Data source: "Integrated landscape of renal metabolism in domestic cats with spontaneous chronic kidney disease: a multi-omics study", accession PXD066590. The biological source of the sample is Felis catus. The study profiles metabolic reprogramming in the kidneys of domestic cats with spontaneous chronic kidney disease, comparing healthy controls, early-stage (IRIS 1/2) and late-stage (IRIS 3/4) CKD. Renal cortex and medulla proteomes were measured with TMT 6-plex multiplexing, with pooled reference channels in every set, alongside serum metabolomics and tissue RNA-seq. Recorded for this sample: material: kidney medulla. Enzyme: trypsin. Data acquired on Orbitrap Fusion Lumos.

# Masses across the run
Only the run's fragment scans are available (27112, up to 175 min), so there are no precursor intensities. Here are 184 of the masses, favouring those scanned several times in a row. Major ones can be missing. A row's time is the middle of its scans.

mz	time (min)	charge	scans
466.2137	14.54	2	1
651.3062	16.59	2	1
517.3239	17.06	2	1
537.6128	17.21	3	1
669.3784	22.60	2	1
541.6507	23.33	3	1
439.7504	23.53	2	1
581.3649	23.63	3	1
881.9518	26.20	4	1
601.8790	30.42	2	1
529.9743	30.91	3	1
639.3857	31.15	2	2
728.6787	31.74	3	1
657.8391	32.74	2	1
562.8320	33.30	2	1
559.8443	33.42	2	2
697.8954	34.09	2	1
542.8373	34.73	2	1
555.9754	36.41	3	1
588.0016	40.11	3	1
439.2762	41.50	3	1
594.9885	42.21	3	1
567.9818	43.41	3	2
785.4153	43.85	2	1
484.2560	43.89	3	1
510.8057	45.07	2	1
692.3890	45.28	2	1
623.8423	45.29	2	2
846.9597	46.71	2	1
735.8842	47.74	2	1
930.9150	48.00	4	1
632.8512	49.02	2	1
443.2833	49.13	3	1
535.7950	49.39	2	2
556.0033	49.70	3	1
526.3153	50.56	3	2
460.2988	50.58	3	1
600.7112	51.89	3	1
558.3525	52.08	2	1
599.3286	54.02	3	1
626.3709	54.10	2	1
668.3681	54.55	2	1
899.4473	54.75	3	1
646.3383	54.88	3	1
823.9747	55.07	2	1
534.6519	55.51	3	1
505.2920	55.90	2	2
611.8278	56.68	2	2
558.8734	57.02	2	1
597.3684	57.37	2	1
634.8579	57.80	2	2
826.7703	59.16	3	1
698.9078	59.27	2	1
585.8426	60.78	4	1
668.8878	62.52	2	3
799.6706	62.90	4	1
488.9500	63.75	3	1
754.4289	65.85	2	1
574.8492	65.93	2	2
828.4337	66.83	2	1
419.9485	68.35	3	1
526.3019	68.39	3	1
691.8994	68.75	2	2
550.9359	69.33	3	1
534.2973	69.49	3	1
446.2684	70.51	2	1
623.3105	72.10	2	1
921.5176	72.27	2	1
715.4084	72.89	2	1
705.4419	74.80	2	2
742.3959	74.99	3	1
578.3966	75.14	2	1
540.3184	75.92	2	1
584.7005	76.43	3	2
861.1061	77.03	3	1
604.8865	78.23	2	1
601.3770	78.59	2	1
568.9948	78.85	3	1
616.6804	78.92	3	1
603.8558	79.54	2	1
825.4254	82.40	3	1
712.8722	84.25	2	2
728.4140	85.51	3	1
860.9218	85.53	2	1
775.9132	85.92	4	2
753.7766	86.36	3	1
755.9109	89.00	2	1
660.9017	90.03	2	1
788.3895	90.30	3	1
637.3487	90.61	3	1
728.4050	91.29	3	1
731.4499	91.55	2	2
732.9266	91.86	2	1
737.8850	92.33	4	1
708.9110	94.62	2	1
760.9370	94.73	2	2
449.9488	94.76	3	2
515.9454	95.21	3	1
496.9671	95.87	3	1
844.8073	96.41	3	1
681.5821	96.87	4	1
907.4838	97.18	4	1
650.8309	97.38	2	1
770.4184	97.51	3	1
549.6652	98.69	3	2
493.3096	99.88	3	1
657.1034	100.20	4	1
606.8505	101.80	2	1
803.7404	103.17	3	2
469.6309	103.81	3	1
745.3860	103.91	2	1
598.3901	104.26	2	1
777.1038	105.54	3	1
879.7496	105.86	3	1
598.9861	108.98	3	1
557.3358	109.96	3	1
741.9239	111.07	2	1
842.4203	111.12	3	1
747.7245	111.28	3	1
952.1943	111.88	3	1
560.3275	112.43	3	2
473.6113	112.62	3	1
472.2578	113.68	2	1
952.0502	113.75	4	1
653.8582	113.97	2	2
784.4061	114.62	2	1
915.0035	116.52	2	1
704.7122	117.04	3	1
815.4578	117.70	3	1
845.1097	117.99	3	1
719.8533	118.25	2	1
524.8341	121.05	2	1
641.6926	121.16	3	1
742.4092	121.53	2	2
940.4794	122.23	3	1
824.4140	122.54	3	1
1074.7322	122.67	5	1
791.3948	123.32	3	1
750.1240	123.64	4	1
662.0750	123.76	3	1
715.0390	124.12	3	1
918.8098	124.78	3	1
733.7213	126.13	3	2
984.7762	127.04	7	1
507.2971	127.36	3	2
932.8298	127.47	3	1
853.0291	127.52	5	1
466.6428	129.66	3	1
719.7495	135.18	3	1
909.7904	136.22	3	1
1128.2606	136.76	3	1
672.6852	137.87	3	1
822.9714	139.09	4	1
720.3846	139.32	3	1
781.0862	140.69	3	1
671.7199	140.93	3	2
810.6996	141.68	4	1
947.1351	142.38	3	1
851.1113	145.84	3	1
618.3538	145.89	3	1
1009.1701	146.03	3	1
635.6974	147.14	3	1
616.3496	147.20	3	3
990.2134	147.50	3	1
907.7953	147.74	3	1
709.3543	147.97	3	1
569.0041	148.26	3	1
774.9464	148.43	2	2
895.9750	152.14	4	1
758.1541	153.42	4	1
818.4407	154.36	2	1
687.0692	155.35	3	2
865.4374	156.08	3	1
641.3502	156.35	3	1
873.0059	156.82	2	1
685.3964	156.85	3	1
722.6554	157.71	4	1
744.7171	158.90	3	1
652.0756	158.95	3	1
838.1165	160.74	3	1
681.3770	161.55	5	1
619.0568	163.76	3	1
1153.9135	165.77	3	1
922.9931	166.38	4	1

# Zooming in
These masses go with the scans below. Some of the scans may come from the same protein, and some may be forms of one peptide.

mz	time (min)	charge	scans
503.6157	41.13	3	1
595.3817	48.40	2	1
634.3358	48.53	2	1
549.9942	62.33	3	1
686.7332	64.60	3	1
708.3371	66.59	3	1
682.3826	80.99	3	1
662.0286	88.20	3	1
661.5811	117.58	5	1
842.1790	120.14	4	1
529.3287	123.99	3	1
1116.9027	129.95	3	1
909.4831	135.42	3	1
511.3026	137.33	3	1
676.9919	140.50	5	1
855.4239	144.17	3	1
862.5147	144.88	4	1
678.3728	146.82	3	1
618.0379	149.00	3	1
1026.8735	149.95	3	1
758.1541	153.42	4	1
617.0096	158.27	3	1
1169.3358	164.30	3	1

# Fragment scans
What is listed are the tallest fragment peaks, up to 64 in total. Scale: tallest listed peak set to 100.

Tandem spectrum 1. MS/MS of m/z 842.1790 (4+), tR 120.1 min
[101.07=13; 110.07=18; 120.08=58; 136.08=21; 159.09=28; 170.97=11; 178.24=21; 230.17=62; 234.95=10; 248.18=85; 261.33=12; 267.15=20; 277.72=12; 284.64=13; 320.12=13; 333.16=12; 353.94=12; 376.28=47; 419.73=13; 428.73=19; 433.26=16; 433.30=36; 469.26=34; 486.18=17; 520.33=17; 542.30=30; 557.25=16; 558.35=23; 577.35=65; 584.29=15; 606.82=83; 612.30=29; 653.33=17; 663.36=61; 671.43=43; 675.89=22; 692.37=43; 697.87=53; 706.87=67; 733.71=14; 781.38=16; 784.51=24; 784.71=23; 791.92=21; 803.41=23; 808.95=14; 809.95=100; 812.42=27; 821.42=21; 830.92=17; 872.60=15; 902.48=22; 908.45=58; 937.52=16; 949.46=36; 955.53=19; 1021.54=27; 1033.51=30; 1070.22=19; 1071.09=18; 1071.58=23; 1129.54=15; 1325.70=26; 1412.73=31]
Candidates, best first:
1) [TMT6plex]-IM[Oxidation]HQTVQELSPNC[Carbamidomethyl]NVSFLLSEDGSGK[TMT6plex] picked at isotope +1 | 99%
Protein: hexokinase (HK1, A0ABI7Y7U3)
Annotation:
606.82 b8 2+
706.87 b10 2+
577.35 y4
230.17 intact tag
663.36 b9 2+
908.45 y7
120.08 imm F
697.87 b10-H2O 2+
376.28 y1
692.37 y5
433.30 y2
949.46 b14 2+
469.26 b6-H2O 2+
1412.73 b10
542.30 b7 2+
1033.51 b16-H2O 2+
812.42 b12 2+
1021.54 y8
1325.70 b9
803.41 y6-H2O
821.42 y6
955.53 b6
428.73 b5 2+
110.07 imm H
520.33 y3
486.18 int. PNC[Carbamidomethyl]N
937.52 b6-H2O
101.07 imm Q
419.73 b5-H2O 2+

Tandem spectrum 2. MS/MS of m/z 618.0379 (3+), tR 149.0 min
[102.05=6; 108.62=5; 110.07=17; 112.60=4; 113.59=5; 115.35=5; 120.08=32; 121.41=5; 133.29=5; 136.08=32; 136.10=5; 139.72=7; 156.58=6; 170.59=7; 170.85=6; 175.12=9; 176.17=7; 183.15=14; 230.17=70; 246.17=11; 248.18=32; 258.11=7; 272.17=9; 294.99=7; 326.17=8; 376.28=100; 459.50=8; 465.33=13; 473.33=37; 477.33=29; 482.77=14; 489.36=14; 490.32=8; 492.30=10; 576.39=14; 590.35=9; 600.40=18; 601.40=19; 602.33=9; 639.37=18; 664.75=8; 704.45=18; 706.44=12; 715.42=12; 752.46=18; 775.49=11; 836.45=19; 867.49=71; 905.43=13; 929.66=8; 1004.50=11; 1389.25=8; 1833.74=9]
Candidates, best first:
1) [TMT6plex]-YVFLDPLAGAVTK[TMT6plex] | 99%
Protein: WASH complex subunit 1 (WASHC1, A0ABI7Z118)
Annotation:
376.28 y1
867.49 b5
230.17 intact tag
120.08 imm F
136.08 imm Y
477.33 y2
752.46 b4
704.45 y5
639.37 b3
576.39 y3
775.49 y6
492.30 b2
326.17 int. LDP

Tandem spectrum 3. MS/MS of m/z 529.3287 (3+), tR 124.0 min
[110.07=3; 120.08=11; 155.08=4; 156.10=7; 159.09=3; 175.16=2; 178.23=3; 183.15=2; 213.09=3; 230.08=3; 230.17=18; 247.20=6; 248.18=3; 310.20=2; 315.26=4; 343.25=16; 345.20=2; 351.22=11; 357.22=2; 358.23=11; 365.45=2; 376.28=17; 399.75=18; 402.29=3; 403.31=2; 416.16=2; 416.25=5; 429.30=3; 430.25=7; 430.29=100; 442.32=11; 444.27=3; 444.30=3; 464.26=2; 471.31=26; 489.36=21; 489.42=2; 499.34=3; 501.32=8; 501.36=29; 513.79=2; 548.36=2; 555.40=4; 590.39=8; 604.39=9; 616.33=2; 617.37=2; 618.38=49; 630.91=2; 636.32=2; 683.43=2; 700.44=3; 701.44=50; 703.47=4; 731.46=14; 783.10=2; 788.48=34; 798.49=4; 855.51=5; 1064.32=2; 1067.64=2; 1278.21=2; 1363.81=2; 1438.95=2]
Candidates, best first:
1) [TMT6plex]-QIFIGPPDIK[TMT6plex] | 99%
Protein: AAA+ ATPase domain-containing protein (AFG3L2, A0ABI7W9F3)
Annotation:
701.44 y4
618.38 b3
788.48 b5
471.31 b2
489.36 y2
399.75 y5 2+
230.17 intact tag
376.28 y1
731.46 b4
120.08 imm F
351.22 y4 2+
358.23 b1
604.39 y3
590.39 a3
855.51 y6
155.08 int. GP
798.49 y5
703.47 a4
213.09 int. PD
683.43 y4-H2O

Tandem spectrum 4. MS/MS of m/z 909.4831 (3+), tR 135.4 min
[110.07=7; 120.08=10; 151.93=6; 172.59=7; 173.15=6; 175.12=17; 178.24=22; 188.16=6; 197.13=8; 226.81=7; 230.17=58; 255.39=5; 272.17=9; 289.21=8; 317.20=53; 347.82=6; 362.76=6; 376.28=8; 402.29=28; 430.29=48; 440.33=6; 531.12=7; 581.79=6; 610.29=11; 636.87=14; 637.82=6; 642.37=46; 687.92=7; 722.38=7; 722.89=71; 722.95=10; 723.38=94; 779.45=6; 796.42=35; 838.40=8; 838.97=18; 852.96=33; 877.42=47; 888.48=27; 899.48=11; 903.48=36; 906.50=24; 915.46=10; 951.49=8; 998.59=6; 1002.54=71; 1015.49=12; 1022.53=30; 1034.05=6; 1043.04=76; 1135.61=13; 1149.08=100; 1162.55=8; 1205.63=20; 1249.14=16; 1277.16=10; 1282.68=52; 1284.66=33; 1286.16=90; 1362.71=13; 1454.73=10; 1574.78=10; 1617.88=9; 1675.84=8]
Candidates, best first:
1) [TMT6plex]-SIPDGSEK[TMT6plex]GDFIALDLGGSSFR | 99%
Protein: hexokinase (HK1, A0ABI7Y7U3)
Annotation:
1149.08 y20 2+
723.38 y7
1043.04 y18 2+
1002.54 b15 2+
722.89 b10 2+
230.17 intact tag
317.20 b1
1282.68 y12
430.29 b2
642.37 b4
903.48 precursor-H2O 3+
796.42 b11 2+
852.96 b12 2+
1022.53 y10
402.29 a2
888.48 b13 2+
906.50 y15 2+
1205.63 y21 2+
175.12 y1
636.87 b8 2+
1135.61 y11
610.29 y6
915.46 b7
1454.73 y14
120.08 imm F
838.40 y8
951.49 y9
289.21 a1

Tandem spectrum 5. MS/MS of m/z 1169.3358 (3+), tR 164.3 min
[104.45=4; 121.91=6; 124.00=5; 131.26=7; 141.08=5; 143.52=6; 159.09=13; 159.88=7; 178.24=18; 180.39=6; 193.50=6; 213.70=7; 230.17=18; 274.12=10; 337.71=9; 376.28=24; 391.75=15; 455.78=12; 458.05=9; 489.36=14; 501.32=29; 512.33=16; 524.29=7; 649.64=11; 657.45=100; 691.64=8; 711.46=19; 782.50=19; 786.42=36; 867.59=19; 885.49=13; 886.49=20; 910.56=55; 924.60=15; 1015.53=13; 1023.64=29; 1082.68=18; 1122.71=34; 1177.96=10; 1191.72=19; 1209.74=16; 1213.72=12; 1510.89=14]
Candidates, best first:
1) [TMT6plex]-GLTPLAQIVSWSQVGVEPSIMGTGPIPAIK[TMT6plex] picked at isotope +1 | 99%
Protein: Acetyl-CoA acetyltransferase 2 (HMGCLL1, A0ABI7Z4M2)
Annotation:
657.45 y4
910.56 b7
1122.71 b9
501.32 b3
1023.64 b8
376.28 y1
782.50 b6
711.46 b5
1191.72 b10-H2O
867.59 y6
1082.68 y9
230.17 intact tag
1209.74 b10
924.60 y7
1510.89 y13
489.36 y2
159.09 imm W
1213.72 y10
274.12 int. SW

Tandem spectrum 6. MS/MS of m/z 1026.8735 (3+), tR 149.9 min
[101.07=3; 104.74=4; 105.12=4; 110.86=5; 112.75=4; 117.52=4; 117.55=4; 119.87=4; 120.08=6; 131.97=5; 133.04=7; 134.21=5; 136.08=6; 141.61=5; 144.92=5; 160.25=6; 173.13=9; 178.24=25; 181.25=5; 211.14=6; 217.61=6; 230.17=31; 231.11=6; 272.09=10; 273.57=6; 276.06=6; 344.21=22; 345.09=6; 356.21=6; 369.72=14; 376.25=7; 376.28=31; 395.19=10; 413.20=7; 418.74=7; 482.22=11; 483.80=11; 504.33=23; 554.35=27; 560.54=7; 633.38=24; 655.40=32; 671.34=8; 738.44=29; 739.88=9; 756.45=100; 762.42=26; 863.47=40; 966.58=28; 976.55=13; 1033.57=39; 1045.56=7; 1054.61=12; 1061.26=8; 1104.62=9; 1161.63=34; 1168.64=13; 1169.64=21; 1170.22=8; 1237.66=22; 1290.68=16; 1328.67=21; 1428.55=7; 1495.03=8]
Candidates, best first:
1) [TMT6plex]-NPLTTPLSDC[Carbamidomethyl]IFTVEGAGLTEEQK[TMT6plex] | 99%
Protein: Protein-glutamine gamma-glutamyltransferase 2 (TGM2, A0ABI7XZM1)
Annotation:
756.45 b5
863.47 y5
1033.57 y7
1161.63 y9
655.40 b4
230.17 intact tag
376.28 y1
738.44 b5-H2O
966.58 b7
554.35 b3
762.42 y4
633.38 y3
504.33 y2
344.21 b1
1328.67 b10
1290.68 y10
976.55 y6
1168.64 b9
413.20 int. PLSD
133.04 imm C(cam)
120.08 imm F
276.06 int. DC[Carbamidomethyl]
211.14 int. PL
101.07 imm Q

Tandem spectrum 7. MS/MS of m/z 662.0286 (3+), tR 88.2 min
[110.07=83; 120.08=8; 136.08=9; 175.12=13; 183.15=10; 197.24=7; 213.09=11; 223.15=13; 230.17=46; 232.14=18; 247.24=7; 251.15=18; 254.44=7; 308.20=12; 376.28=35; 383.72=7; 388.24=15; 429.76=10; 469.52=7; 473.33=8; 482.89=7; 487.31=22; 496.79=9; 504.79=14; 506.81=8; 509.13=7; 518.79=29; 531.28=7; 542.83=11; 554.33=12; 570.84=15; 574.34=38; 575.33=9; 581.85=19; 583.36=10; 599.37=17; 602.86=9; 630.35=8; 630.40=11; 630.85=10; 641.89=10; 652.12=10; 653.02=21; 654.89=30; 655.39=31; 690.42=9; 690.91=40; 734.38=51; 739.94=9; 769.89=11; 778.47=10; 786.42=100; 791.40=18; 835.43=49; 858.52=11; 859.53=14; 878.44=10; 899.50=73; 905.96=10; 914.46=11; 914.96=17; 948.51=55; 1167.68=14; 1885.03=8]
Candidates, best first:
1) [TMT6plex]-SAVSPDLHITPIYEGR | 99%
Protein: Plakophilin 4 (PKP4, A0ABI7YIQ3)
Annotation:
786.42 b6
110.07 imm H
899.50 b7
948.51 y8
734.38 y6
835.43 y7
230.17 intact tag
574.34 b4
518.79 b8 2+
487.31 b3
251.15 int. LH
232.14 y2
388.24 b2
223.15 int. LH-CO
175.12 y1
213.09 int. PD
136.08 imm Y
575.33 b9 2+

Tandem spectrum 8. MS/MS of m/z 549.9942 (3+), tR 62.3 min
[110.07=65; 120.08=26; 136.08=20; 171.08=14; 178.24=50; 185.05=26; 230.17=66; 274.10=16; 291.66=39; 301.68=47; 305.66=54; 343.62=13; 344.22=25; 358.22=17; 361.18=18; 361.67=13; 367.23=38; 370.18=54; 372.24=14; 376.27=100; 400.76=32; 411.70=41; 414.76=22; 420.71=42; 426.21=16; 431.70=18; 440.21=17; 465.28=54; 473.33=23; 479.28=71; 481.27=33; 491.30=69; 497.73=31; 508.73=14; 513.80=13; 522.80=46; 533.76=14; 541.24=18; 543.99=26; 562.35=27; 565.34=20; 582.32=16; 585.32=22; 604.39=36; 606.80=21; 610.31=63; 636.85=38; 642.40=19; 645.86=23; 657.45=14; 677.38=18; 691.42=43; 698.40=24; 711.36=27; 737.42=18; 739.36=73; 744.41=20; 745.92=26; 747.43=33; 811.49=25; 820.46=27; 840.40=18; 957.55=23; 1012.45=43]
Candidates, best first:
1) [TMT6plex]-RSELLESLDK[TMT6plex] | 99%
Protein: Pregnancy zone protein-like (PZP, A0ABI7YCX2)
Annotation:
376.27 y1
479.28 b6 2+
491.30 y2
230.17 intact tag
301.68 b3 2+
522.80 b7 2+
691.42 y4
636.85 b9 2+
604.39 y3
820.46 y5
543.99 precursor-H2O 3+
811.49 b5-NH3
698.40 b4-NH3
957.55 b6
585.32 b3-NH3
414.76 b5 2+
358.22 b4 2+
513.80 b7-H2O 2+

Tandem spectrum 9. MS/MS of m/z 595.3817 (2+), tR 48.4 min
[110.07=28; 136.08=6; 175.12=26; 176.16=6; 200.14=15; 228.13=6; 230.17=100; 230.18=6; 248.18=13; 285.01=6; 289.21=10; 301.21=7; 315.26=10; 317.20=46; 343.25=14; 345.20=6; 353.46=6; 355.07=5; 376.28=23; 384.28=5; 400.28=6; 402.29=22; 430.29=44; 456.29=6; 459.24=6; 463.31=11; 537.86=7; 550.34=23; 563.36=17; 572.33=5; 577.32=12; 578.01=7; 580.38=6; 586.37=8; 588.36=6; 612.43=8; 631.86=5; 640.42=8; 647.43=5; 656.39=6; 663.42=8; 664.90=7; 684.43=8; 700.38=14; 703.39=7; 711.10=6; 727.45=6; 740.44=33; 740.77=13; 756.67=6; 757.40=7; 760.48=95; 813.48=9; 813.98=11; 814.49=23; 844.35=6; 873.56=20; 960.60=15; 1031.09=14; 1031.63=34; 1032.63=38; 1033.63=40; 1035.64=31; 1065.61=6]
Candidates, best first:
1) [TMT6plex]-SLPLSSK[TMT6plex] | 50%
2) [TMT6plex]-SIPISSK[TMT6plex] | 50%
Protein: Major facilitator superfamily domain-containing protein 4A (MFSD4A, A0ABI7XHE5)
Annotation for the first candidate:
230.17 intact tag
760.48 y5
317.20 b1
430.29 b2
376.28 y1
550.34 y3
814.49 b6
402.29 a2
873.56 y6
463.31 y2
289.21 a1
586.37 precursor-H2O 2+
663.42 y4
612.43 a4
640.42 b4

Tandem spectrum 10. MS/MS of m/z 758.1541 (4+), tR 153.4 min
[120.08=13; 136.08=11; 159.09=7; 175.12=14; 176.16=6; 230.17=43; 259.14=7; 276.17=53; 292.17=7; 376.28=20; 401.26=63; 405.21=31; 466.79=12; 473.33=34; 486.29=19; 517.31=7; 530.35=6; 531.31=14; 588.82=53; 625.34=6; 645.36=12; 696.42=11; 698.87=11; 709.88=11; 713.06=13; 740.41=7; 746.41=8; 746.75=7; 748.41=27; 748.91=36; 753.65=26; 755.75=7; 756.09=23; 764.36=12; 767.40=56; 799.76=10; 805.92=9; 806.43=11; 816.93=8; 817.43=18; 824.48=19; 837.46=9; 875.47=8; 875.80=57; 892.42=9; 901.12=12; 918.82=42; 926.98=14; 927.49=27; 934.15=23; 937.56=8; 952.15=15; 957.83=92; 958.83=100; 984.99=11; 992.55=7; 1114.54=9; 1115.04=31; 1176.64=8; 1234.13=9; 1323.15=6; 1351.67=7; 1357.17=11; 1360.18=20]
Candidates, best first:
1) [TMT6plex]-VK[TMT6plex]DMEDLEDVFK[TMT6plex]QMLDETR picked at isotope +1 | 99%
Protein: Complement factor B (CFB, A0ABI7YSR0)
Annotation:
401.26 b3 2+
875.80 b16 3+ M+1
767.40 b9 2+
588.82 b6 2+
276.17 y2
230.17 intact tag
748.91 y10 2+ M+1
1115.04 y16 2+ M+1
405.21 y3
927.49 y13 2+ M+1
748.41 y10 2+
753.65 precursor-NH3 4+
756.09 b13 3+ M+1
817.43 b10 2+ M+1
926.98 y13 2+
531.31 b5 2+
175.12 y1
120.08 imm F
713.06 b12 3+
645.36 b7 2+
764.36 y6
466.79 b4 2+
806.43 y11 2+ M+1
698.87 y9 2+
709.88 b8 2+
805.92 y11 2+
892.42 y7
1114.54 y16 2+
875.47 b16 3+
1176.64 b6
816.93 b10 2+
755.75 b13 3+
259.14 y2-NH3
625.34 y8 2+

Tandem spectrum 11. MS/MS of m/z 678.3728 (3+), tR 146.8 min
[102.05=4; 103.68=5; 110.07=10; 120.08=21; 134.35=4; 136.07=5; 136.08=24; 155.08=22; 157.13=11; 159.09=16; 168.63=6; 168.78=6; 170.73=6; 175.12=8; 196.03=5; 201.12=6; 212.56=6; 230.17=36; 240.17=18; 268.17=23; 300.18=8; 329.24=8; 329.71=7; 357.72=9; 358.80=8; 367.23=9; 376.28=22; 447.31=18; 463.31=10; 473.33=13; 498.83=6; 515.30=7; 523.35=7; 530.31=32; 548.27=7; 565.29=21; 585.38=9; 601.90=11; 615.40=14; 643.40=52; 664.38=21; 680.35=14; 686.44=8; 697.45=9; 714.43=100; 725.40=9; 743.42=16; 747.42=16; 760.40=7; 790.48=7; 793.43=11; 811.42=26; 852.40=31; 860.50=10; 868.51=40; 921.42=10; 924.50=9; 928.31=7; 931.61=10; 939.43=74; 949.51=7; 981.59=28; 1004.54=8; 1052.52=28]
Candidates, best first:
1) [TMT6plex]-VNSLAPGLISGTEGFWR | 99%
Protein: Peroxisomal 2,4-dienoyl-CoA reductase [(3E)-enoyl-CoA-producing] (DECR2, A0ABI7WN30)
Annotation:
714.43 b5
939.43 y8
643.40 b4
868.51 b7
230.17 intact tag
530.31 b3
852.40 y7
981.59 b8
1052.52 y9
268.17 int. PGL
155.08 int. PG
565.29 y4
120.08 imm F
159.09 imm W
615.40 a4
921.42 y8-H2O
175.12 y1
329.24 b1
686.44 a5
201.12 int. SL
102.05 imm E

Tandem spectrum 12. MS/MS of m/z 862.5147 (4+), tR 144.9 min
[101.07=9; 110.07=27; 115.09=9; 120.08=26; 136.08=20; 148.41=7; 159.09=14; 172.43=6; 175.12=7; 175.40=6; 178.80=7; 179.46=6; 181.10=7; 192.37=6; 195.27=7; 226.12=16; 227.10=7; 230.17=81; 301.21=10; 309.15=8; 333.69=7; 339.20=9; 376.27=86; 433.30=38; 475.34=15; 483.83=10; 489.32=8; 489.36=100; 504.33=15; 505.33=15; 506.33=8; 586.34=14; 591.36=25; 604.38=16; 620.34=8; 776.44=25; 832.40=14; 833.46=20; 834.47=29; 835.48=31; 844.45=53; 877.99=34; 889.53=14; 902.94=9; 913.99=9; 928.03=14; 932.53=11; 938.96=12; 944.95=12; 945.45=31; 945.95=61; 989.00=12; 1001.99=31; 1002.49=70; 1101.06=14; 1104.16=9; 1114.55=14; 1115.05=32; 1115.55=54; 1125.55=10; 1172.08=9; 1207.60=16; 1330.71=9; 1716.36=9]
Candidates, best first: unidentified

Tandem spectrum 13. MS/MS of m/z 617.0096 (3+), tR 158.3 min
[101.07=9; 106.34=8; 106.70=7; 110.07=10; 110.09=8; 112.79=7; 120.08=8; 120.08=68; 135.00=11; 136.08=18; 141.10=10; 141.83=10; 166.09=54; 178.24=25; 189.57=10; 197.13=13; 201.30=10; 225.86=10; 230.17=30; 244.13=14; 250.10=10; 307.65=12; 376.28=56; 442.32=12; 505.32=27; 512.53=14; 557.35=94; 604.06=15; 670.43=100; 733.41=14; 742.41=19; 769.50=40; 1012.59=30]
Candidates, best first: unassigned

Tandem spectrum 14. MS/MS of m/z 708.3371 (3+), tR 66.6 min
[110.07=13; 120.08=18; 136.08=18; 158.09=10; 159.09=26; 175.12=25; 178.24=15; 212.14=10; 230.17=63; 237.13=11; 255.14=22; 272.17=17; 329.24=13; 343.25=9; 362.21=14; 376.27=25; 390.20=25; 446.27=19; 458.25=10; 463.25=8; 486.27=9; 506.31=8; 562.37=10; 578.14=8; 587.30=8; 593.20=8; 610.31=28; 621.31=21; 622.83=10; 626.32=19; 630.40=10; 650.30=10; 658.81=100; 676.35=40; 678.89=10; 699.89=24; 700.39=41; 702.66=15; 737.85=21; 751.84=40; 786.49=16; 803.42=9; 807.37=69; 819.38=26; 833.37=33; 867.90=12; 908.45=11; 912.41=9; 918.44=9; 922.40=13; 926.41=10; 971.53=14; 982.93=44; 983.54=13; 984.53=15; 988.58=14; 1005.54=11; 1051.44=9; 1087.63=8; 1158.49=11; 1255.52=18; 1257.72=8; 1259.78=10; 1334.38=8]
Candidates, best first:
1) [TMT6plex]-C[Carbamidomethyl]PRPQGFEN[Deamidated]GEYWPR | 99%
Protein: Complement factor B (CFB, A0ABI7YSR0)
Annotation:
658.81 b9 2+
807.37 y6
230.17 intact tag
751.84 b11 2+
833.37 b12 2+
159.09 imm W
175.12 y1
390.20 b1
255.14 y2-NH3
621.31 y4
626.32 b3-NH3
120.08 imm F
136.08 imm Y
1255.52 y10
272.17 y2
702.66 precursor-NH3 3+
362.21 a1
922.40 y7
908.45 b6-NH3
458.25 y3
650.30 b9-NH3 2+
926.41 b13 2+
158.09 y1-NH3
1051.44 y8
463.25 b6 2+

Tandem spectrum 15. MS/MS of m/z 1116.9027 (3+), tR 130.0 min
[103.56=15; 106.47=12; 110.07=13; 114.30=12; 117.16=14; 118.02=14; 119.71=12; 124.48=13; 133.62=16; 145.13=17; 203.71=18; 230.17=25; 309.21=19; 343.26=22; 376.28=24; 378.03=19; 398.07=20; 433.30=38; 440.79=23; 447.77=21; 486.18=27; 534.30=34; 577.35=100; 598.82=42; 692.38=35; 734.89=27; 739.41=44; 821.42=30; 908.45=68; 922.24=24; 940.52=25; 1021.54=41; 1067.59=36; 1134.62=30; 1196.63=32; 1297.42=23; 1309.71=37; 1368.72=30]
Candidates, best first:
1) [TMT6plex]-IMHQTVQELSPNC[Carbamidomethyl]NVSFLLSEDGSGK[TMT6plex] | 99%
Protein: hexokinase (HK1, A0ABI7Y7U3)
Annotation:
577.35 y4
908.45 y7
739.41 b4
598.82 b8 2+
1021.54 y8
433.30 y2
1309.71 b9
1067.59 b7
692.38 y5
534.30 b7 2+
1196.63 b8
821.42 y6
1134.62 y9
1368.72 y11
486.18 int. PNC[Carbamidomethyl]N
230.17 intact tag
376.28 y1
343.26 b1

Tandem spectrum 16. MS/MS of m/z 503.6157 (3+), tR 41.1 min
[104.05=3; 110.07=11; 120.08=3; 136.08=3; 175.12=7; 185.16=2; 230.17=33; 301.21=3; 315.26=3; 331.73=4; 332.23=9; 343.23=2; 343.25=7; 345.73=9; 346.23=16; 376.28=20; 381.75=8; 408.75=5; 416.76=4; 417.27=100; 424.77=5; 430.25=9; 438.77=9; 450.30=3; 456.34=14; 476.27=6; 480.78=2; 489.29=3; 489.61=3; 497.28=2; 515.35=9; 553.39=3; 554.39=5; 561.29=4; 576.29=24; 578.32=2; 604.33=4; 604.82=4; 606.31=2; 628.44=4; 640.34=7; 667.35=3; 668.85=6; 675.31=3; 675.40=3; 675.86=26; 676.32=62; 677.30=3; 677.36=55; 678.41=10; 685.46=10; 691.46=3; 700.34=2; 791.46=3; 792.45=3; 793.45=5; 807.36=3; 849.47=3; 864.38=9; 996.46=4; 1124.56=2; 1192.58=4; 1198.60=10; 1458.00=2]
Candidates, best first:
1) [TMT6plex]-AEMDMGLRK[TMT6plex] | 99%
Protein: hexokinase (HK1, A0ABI7Y7U3)
Annotation:
417.27 y5 2+
676.32 b4
230.17 intact tag
376.28 y1
685.46 y4-NH3
430.25 b2
515.35 y2-NH3
864.38 b6
408.75 y5-NH3 2+
604.82 y8 2+
561.29 b3
628.44 y3-NH3
104.05 imm M
807.36 b5
301.21 b1
343.23 y4-NH3 2+

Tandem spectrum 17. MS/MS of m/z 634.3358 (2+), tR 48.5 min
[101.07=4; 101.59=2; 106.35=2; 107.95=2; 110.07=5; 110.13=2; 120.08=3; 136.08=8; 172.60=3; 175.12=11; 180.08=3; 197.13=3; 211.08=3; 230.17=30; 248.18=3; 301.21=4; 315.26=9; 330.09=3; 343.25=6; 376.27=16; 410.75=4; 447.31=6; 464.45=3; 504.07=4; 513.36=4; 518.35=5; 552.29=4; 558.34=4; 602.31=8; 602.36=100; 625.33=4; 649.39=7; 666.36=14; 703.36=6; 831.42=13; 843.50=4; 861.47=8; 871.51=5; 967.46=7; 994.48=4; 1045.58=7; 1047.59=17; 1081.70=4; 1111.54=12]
Candidates, best first:
1) [TMT6plex]-AWDTQYVR | 99%
Protein: Transporter (SLC6A18, A0ABI7VSZ6)
Annotation:
230.17 intact tag
666.36 y5
831.42 b5
175.12 y1
136.08 imm Y
602.31 b3
967.46 y7
703.36 b4
625.33 precursor-H2O 2+
101.07 imm Q
994.48 b6
301.21 b1

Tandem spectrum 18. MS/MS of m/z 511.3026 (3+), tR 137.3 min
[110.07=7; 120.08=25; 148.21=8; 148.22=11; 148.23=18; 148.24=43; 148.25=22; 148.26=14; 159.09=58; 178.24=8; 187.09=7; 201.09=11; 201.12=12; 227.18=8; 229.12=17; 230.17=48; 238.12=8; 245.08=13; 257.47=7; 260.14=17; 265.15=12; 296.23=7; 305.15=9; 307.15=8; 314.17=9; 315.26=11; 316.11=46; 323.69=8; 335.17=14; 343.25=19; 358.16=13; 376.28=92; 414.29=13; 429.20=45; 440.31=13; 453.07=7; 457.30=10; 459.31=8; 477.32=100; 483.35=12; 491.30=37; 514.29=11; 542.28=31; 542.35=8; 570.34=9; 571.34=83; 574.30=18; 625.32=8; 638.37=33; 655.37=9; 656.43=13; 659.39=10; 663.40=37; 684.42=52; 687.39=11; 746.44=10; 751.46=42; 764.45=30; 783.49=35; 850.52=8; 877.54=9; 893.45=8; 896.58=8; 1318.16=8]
Candidates, best first:
1) IDEAILITWTK[TMT6plex] | 99%
Protein: hexokinase (HK1, A0ABI7Y7U3)
Annotation:
477.32 y2
376.28 y1
159.09 imm W
230.17 intact tag
316.11 int. DEA
429.20 b4
663.40 y3
542.28 b5
764.45 y4
229.12 b2
358.16 b3
201.12 a2
514.29 a5
746.44 y4-H2O
314.17 int. EAI
655.37 b6
877.54 y5
459.31 y2-H2O
323.69 y3-NH3 2+

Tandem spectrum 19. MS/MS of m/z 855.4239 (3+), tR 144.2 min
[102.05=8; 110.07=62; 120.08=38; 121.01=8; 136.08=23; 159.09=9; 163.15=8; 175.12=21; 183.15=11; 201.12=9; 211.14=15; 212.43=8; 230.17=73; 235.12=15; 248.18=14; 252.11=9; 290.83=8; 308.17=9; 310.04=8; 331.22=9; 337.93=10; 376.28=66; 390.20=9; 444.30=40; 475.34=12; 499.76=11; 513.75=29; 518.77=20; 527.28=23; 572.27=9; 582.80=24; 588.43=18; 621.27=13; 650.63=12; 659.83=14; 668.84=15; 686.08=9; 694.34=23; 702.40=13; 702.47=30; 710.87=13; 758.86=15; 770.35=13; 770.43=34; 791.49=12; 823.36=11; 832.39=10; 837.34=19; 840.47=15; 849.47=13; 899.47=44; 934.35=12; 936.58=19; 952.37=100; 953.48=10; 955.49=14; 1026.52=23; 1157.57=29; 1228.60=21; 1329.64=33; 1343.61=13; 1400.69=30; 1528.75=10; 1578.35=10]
Candidates, best first:
1) [TMT6plex]-TIPNDEHQATAMADIIEYFR | 99%
Protein: Extracellular calcium-sensing receptor (CASR, A0ABI7YY68)
Annotation:
230.17 intact tag
110.07 imm H
899.47 b6
444.30 b2
120.08 imm F
770.43 b5
1329.64 y11
1400.69 y12
1157.57 y9
582.80 b8 2+
1026.52 y8
136.08 imm Y
175.12 y1
1228.60 y10
518.77 b7 2+
840.47 y6
211.14 int. IP
668.84 b10 2+
659.83 b10-H2O 2+
955.49 y7
183.15 int. IP-CO
1528.75 y13
331.22 b1
102.05 imm E

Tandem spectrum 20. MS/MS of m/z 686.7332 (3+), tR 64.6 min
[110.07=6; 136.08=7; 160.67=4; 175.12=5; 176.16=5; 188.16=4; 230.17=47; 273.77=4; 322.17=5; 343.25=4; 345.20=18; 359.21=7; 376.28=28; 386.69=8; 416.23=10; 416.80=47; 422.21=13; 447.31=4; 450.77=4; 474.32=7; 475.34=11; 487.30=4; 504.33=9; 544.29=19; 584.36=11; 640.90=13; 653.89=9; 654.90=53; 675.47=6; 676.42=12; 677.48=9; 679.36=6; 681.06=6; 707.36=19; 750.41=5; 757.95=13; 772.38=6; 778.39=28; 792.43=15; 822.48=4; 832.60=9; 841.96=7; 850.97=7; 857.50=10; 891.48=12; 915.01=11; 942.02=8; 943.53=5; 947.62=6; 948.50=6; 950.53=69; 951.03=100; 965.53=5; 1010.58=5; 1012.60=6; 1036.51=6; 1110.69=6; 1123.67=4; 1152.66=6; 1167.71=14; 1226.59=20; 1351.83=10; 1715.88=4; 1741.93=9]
Candidates, best first:
1) [TMT6plex]-DAQYALGYDK[TMT6plex]VK[TMT6plex] | 99%
Protein: Complement factor B (CFB, A0ABI7YSR0)
Annotation:
230.17 intact tag
416.80 y3 2+
376.28 y1
778.39 b5
1226.59 b9
544.29 b3
707.36 b4
345.20 b1
792.43 b10 2+
1167.71 y6
640.90 y7 2+
757.95 y9 2+
676.42 y8 2+
891.48 b6
584.36 y6 2+
475.34 y2
857.50 y11 2+
416.23 b2
1351.83 y8
832.60 y3
136.08 imm Y
841.96 b11 2+
474.32 y4 2+
679.36 a4
1110.69 y5
948.50 b7
681.06 precursor-NH3 3+
947.62 y4

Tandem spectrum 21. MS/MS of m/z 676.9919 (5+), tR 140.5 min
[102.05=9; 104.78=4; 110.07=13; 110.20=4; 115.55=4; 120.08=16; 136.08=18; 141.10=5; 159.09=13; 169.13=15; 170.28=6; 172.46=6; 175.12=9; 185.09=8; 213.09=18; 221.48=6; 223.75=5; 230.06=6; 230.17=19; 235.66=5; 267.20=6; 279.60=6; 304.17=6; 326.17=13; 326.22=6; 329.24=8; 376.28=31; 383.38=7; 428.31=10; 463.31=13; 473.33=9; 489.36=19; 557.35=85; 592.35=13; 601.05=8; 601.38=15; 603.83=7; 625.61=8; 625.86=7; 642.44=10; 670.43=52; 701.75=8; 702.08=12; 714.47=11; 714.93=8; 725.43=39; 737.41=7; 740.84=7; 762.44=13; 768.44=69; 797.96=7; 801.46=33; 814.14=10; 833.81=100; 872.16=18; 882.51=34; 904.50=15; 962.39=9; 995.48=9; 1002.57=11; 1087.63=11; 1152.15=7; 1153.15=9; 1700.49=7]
Candidates, best first:
1) [TMT6plex]-VVEIPDPVEAGEDAK[TMT6plex]VRVDLLPLHVGR | 90%
Protein: Protein-glutamine gamma-glutamyltransferase 2 (TGM2, A0ABI7XZM1)
Annotation:
833.81 y21 3+
557.35 b3
768.44 y19 3+
670.43 b4
725.43 y18 3+
882.51 b6
801.46 y20 3+
230.17 intact tag
213.09 int. PD
872.16 y22 3+
601.38 y14 3+
110.07 imm H
326.17 int. IPD
702.08 y17 3+ M+1
1087.63 y18 2+
1002.57 y9-NH3
428.31 b2
642.44 a4
102.05 imm E
175.12 y1
329.24 b1
185.09 int. PD-CO
701.75 y17 3+
1152.15 y19 2+

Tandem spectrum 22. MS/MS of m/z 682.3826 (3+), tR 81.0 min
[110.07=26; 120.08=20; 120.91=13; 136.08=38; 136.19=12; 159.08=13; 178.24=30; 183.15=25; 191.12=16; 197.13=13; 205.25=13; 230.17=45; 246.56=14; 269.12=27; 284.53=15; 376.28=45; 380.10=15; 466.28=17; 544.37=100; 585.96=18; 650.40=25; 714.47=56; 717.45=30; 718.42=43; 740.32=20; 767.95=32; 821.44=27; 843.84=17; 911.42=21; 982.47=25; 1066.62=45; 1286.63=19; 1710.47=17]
Candidates, best first: unassigned

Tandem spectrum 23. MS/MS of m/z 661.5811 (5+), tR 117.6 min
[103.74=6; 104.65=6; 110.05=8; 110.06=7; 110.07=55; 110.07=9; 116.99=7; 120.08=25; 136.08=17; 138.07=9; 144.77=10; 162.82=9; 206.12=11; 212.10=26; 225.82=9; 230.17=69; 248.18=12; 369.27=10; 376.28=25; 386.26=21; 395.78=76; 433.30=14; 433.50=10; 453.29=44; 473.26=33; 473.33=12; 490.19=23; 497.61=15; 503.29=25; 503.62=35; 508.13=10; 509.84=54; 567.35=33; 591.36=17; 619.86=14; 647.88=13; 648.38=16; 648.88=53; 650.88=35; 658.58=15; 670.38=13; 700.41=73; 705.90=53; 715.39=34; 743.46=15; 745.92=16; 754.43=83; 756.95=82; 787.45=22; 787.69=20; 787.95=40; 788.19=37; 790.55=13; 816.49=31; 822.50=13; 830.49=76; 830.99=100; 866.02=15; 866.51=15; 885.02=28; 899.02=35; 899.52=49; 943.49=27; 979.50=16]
Candidates, best first:
1) [TMT6plex]-QDLEIDK[TMT6plex]VLFHPNYDIN[Deamidated]GK[TMT6plex]K[TMT6plex] | 95%
Protein: Complement factor B (CFB, A0ABI7YSR0)
Annotation:
830.99 b10 2+ M+1
754.43 y9 2+
756.95 b9 2+
830.49 b10 2+
395.78 y3 2+
700.41 b8 2+
230.17 intact tag
110.07 imm H
509.84 y5 2+
648.88 y7 2+
705.90 y8 2+
899.52 b11 2+ M+1
453.29 y4 2+
503.62 y9 3+ M+1
650.88 b7 2+
899.02 b11 2+
715.39 b4
473.26 b2
567.35 y6 2+
943.49 b6
212.10 int. PN
376.28 y1
503.29 y9 3+
120.08 imm F
490.19 int. PNYD
136.08 imm Y
745.92 y9-NH3 2+
790.55 y3

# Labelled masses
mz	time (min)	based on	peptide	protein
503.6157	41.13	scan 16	[TMT6plex]-AEMDMGLRK[TMT6plex]	HK1
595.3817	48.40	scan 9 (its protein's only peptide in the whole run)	[TMT6plex]-SLPLSSK[TMT6plex] (I or L uncertain)	MFSD4A (rests on one peptide)
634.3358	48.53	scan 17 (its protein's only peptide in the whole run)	[TMT6plex]-AWDTQYVR	SLC6A18 (rests on one peptide)
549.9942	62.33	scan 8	[TMT6plex]-RSELLESLDK[TMT6plex]	PZP
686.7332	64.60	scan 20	[TMT6plex]-DAQYALGYDK[TMT6plex]VK[TMT6plex]	CFB
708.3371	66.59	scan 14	[TMT6plex]-C[Carbamidomethyl]PRPQGFEN[Deamidated]GEYWPR	CFB
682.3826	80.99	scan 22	not assigned	-
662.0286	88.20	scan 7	[TMT6plex]-SAVSPDLHITPIYEGR	PKP4
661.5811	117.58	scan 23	[TMT6plex]-QDLEIDK[TMT6plex]VLFHPNYDIN[Deamidated]GK[TMT6plex]K[TMT6plex]	CFB
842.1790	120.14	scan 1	[TMT6plex]-IM[Oxidation]HQTVQELSPNC[Carbamidomethyl]NVSFLLSEDGSGK[TMT6plex] picked at isotope +1	HK1
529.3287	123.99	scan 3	[TMT6plex]-QIFIGPPDIK[TMT6plex]	AFG3L2
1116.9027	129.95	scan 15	[TMT6plex]-IMHQTVQELSPNC[Carbamidomethyl]NVSFLLSEDGSGK[TMT6plex]	HK1
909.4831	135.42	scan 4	[TMT6plex]-SIPDGSEK[TMT6plex]GDFIALDLGGSSFR	HK1
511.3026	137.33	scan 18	IDEAILITWTK[TMT6plex]	HK1
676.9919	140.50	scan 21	[TMT6plex]-VVEIPDPVEAGEDAK[TMT6plex]VRVDLLPLHVGR	TGM2
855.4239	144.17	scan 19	[TMT6plex]-TIPNDEHQATAMADIIEYFR	CASR
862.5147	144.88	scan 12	not assigned	-
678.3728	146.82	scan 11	[TMT6plex]-VNSLAPGLISGTEGFWR	DECR2
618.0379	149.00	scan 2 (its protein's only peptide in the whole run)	[TMT6plex]-YVFLDPLAGAVTK[TMT6plex]	WASHC1 (rests on one peptide)
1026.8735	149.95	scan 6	[TMT6plex]-NPLTTPLSDC[Carbamidomethyl]IFTVEGAGLTEEQK[TMT6plex]	TGM2
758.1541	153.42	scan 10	[TMT6plex]-VK[TMT6plex]DMEDLEDVFK[TMT6plex]QMLDETR picked at isotope +1	CFB
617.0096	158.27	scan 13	not assigned	-
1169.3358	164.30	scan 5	[TMT6plex]-GLTPLAQIVSWSQVGVEPSIMGTGPIPAIK[TMT6plex] picked at isotope +1	HMGCLL1

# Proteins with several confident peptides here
- Scans 1, 4, 15, 16 and 18: 4 peptides of hexokinase (HK1, A0ABI7Y7U3). These scans cover residues 209-230, 302-312, 632-640 and 1013-1038 of its 1056 residues.
- Scans 6 and 21: 2 peptides of Protein-glutamine gamma-glutamyltransferase 2 (TGM2, A0ABI7XZM1). These scans cover residues 714-764 of its 790 residues.
- Scans 10, 14, 20 and 23: 4 peptides of Complement factor B (CFB, A0ABI7YSR0). These scans cover residues 103-117, 455-473, 546-565 and 662-673 of its 767 residues.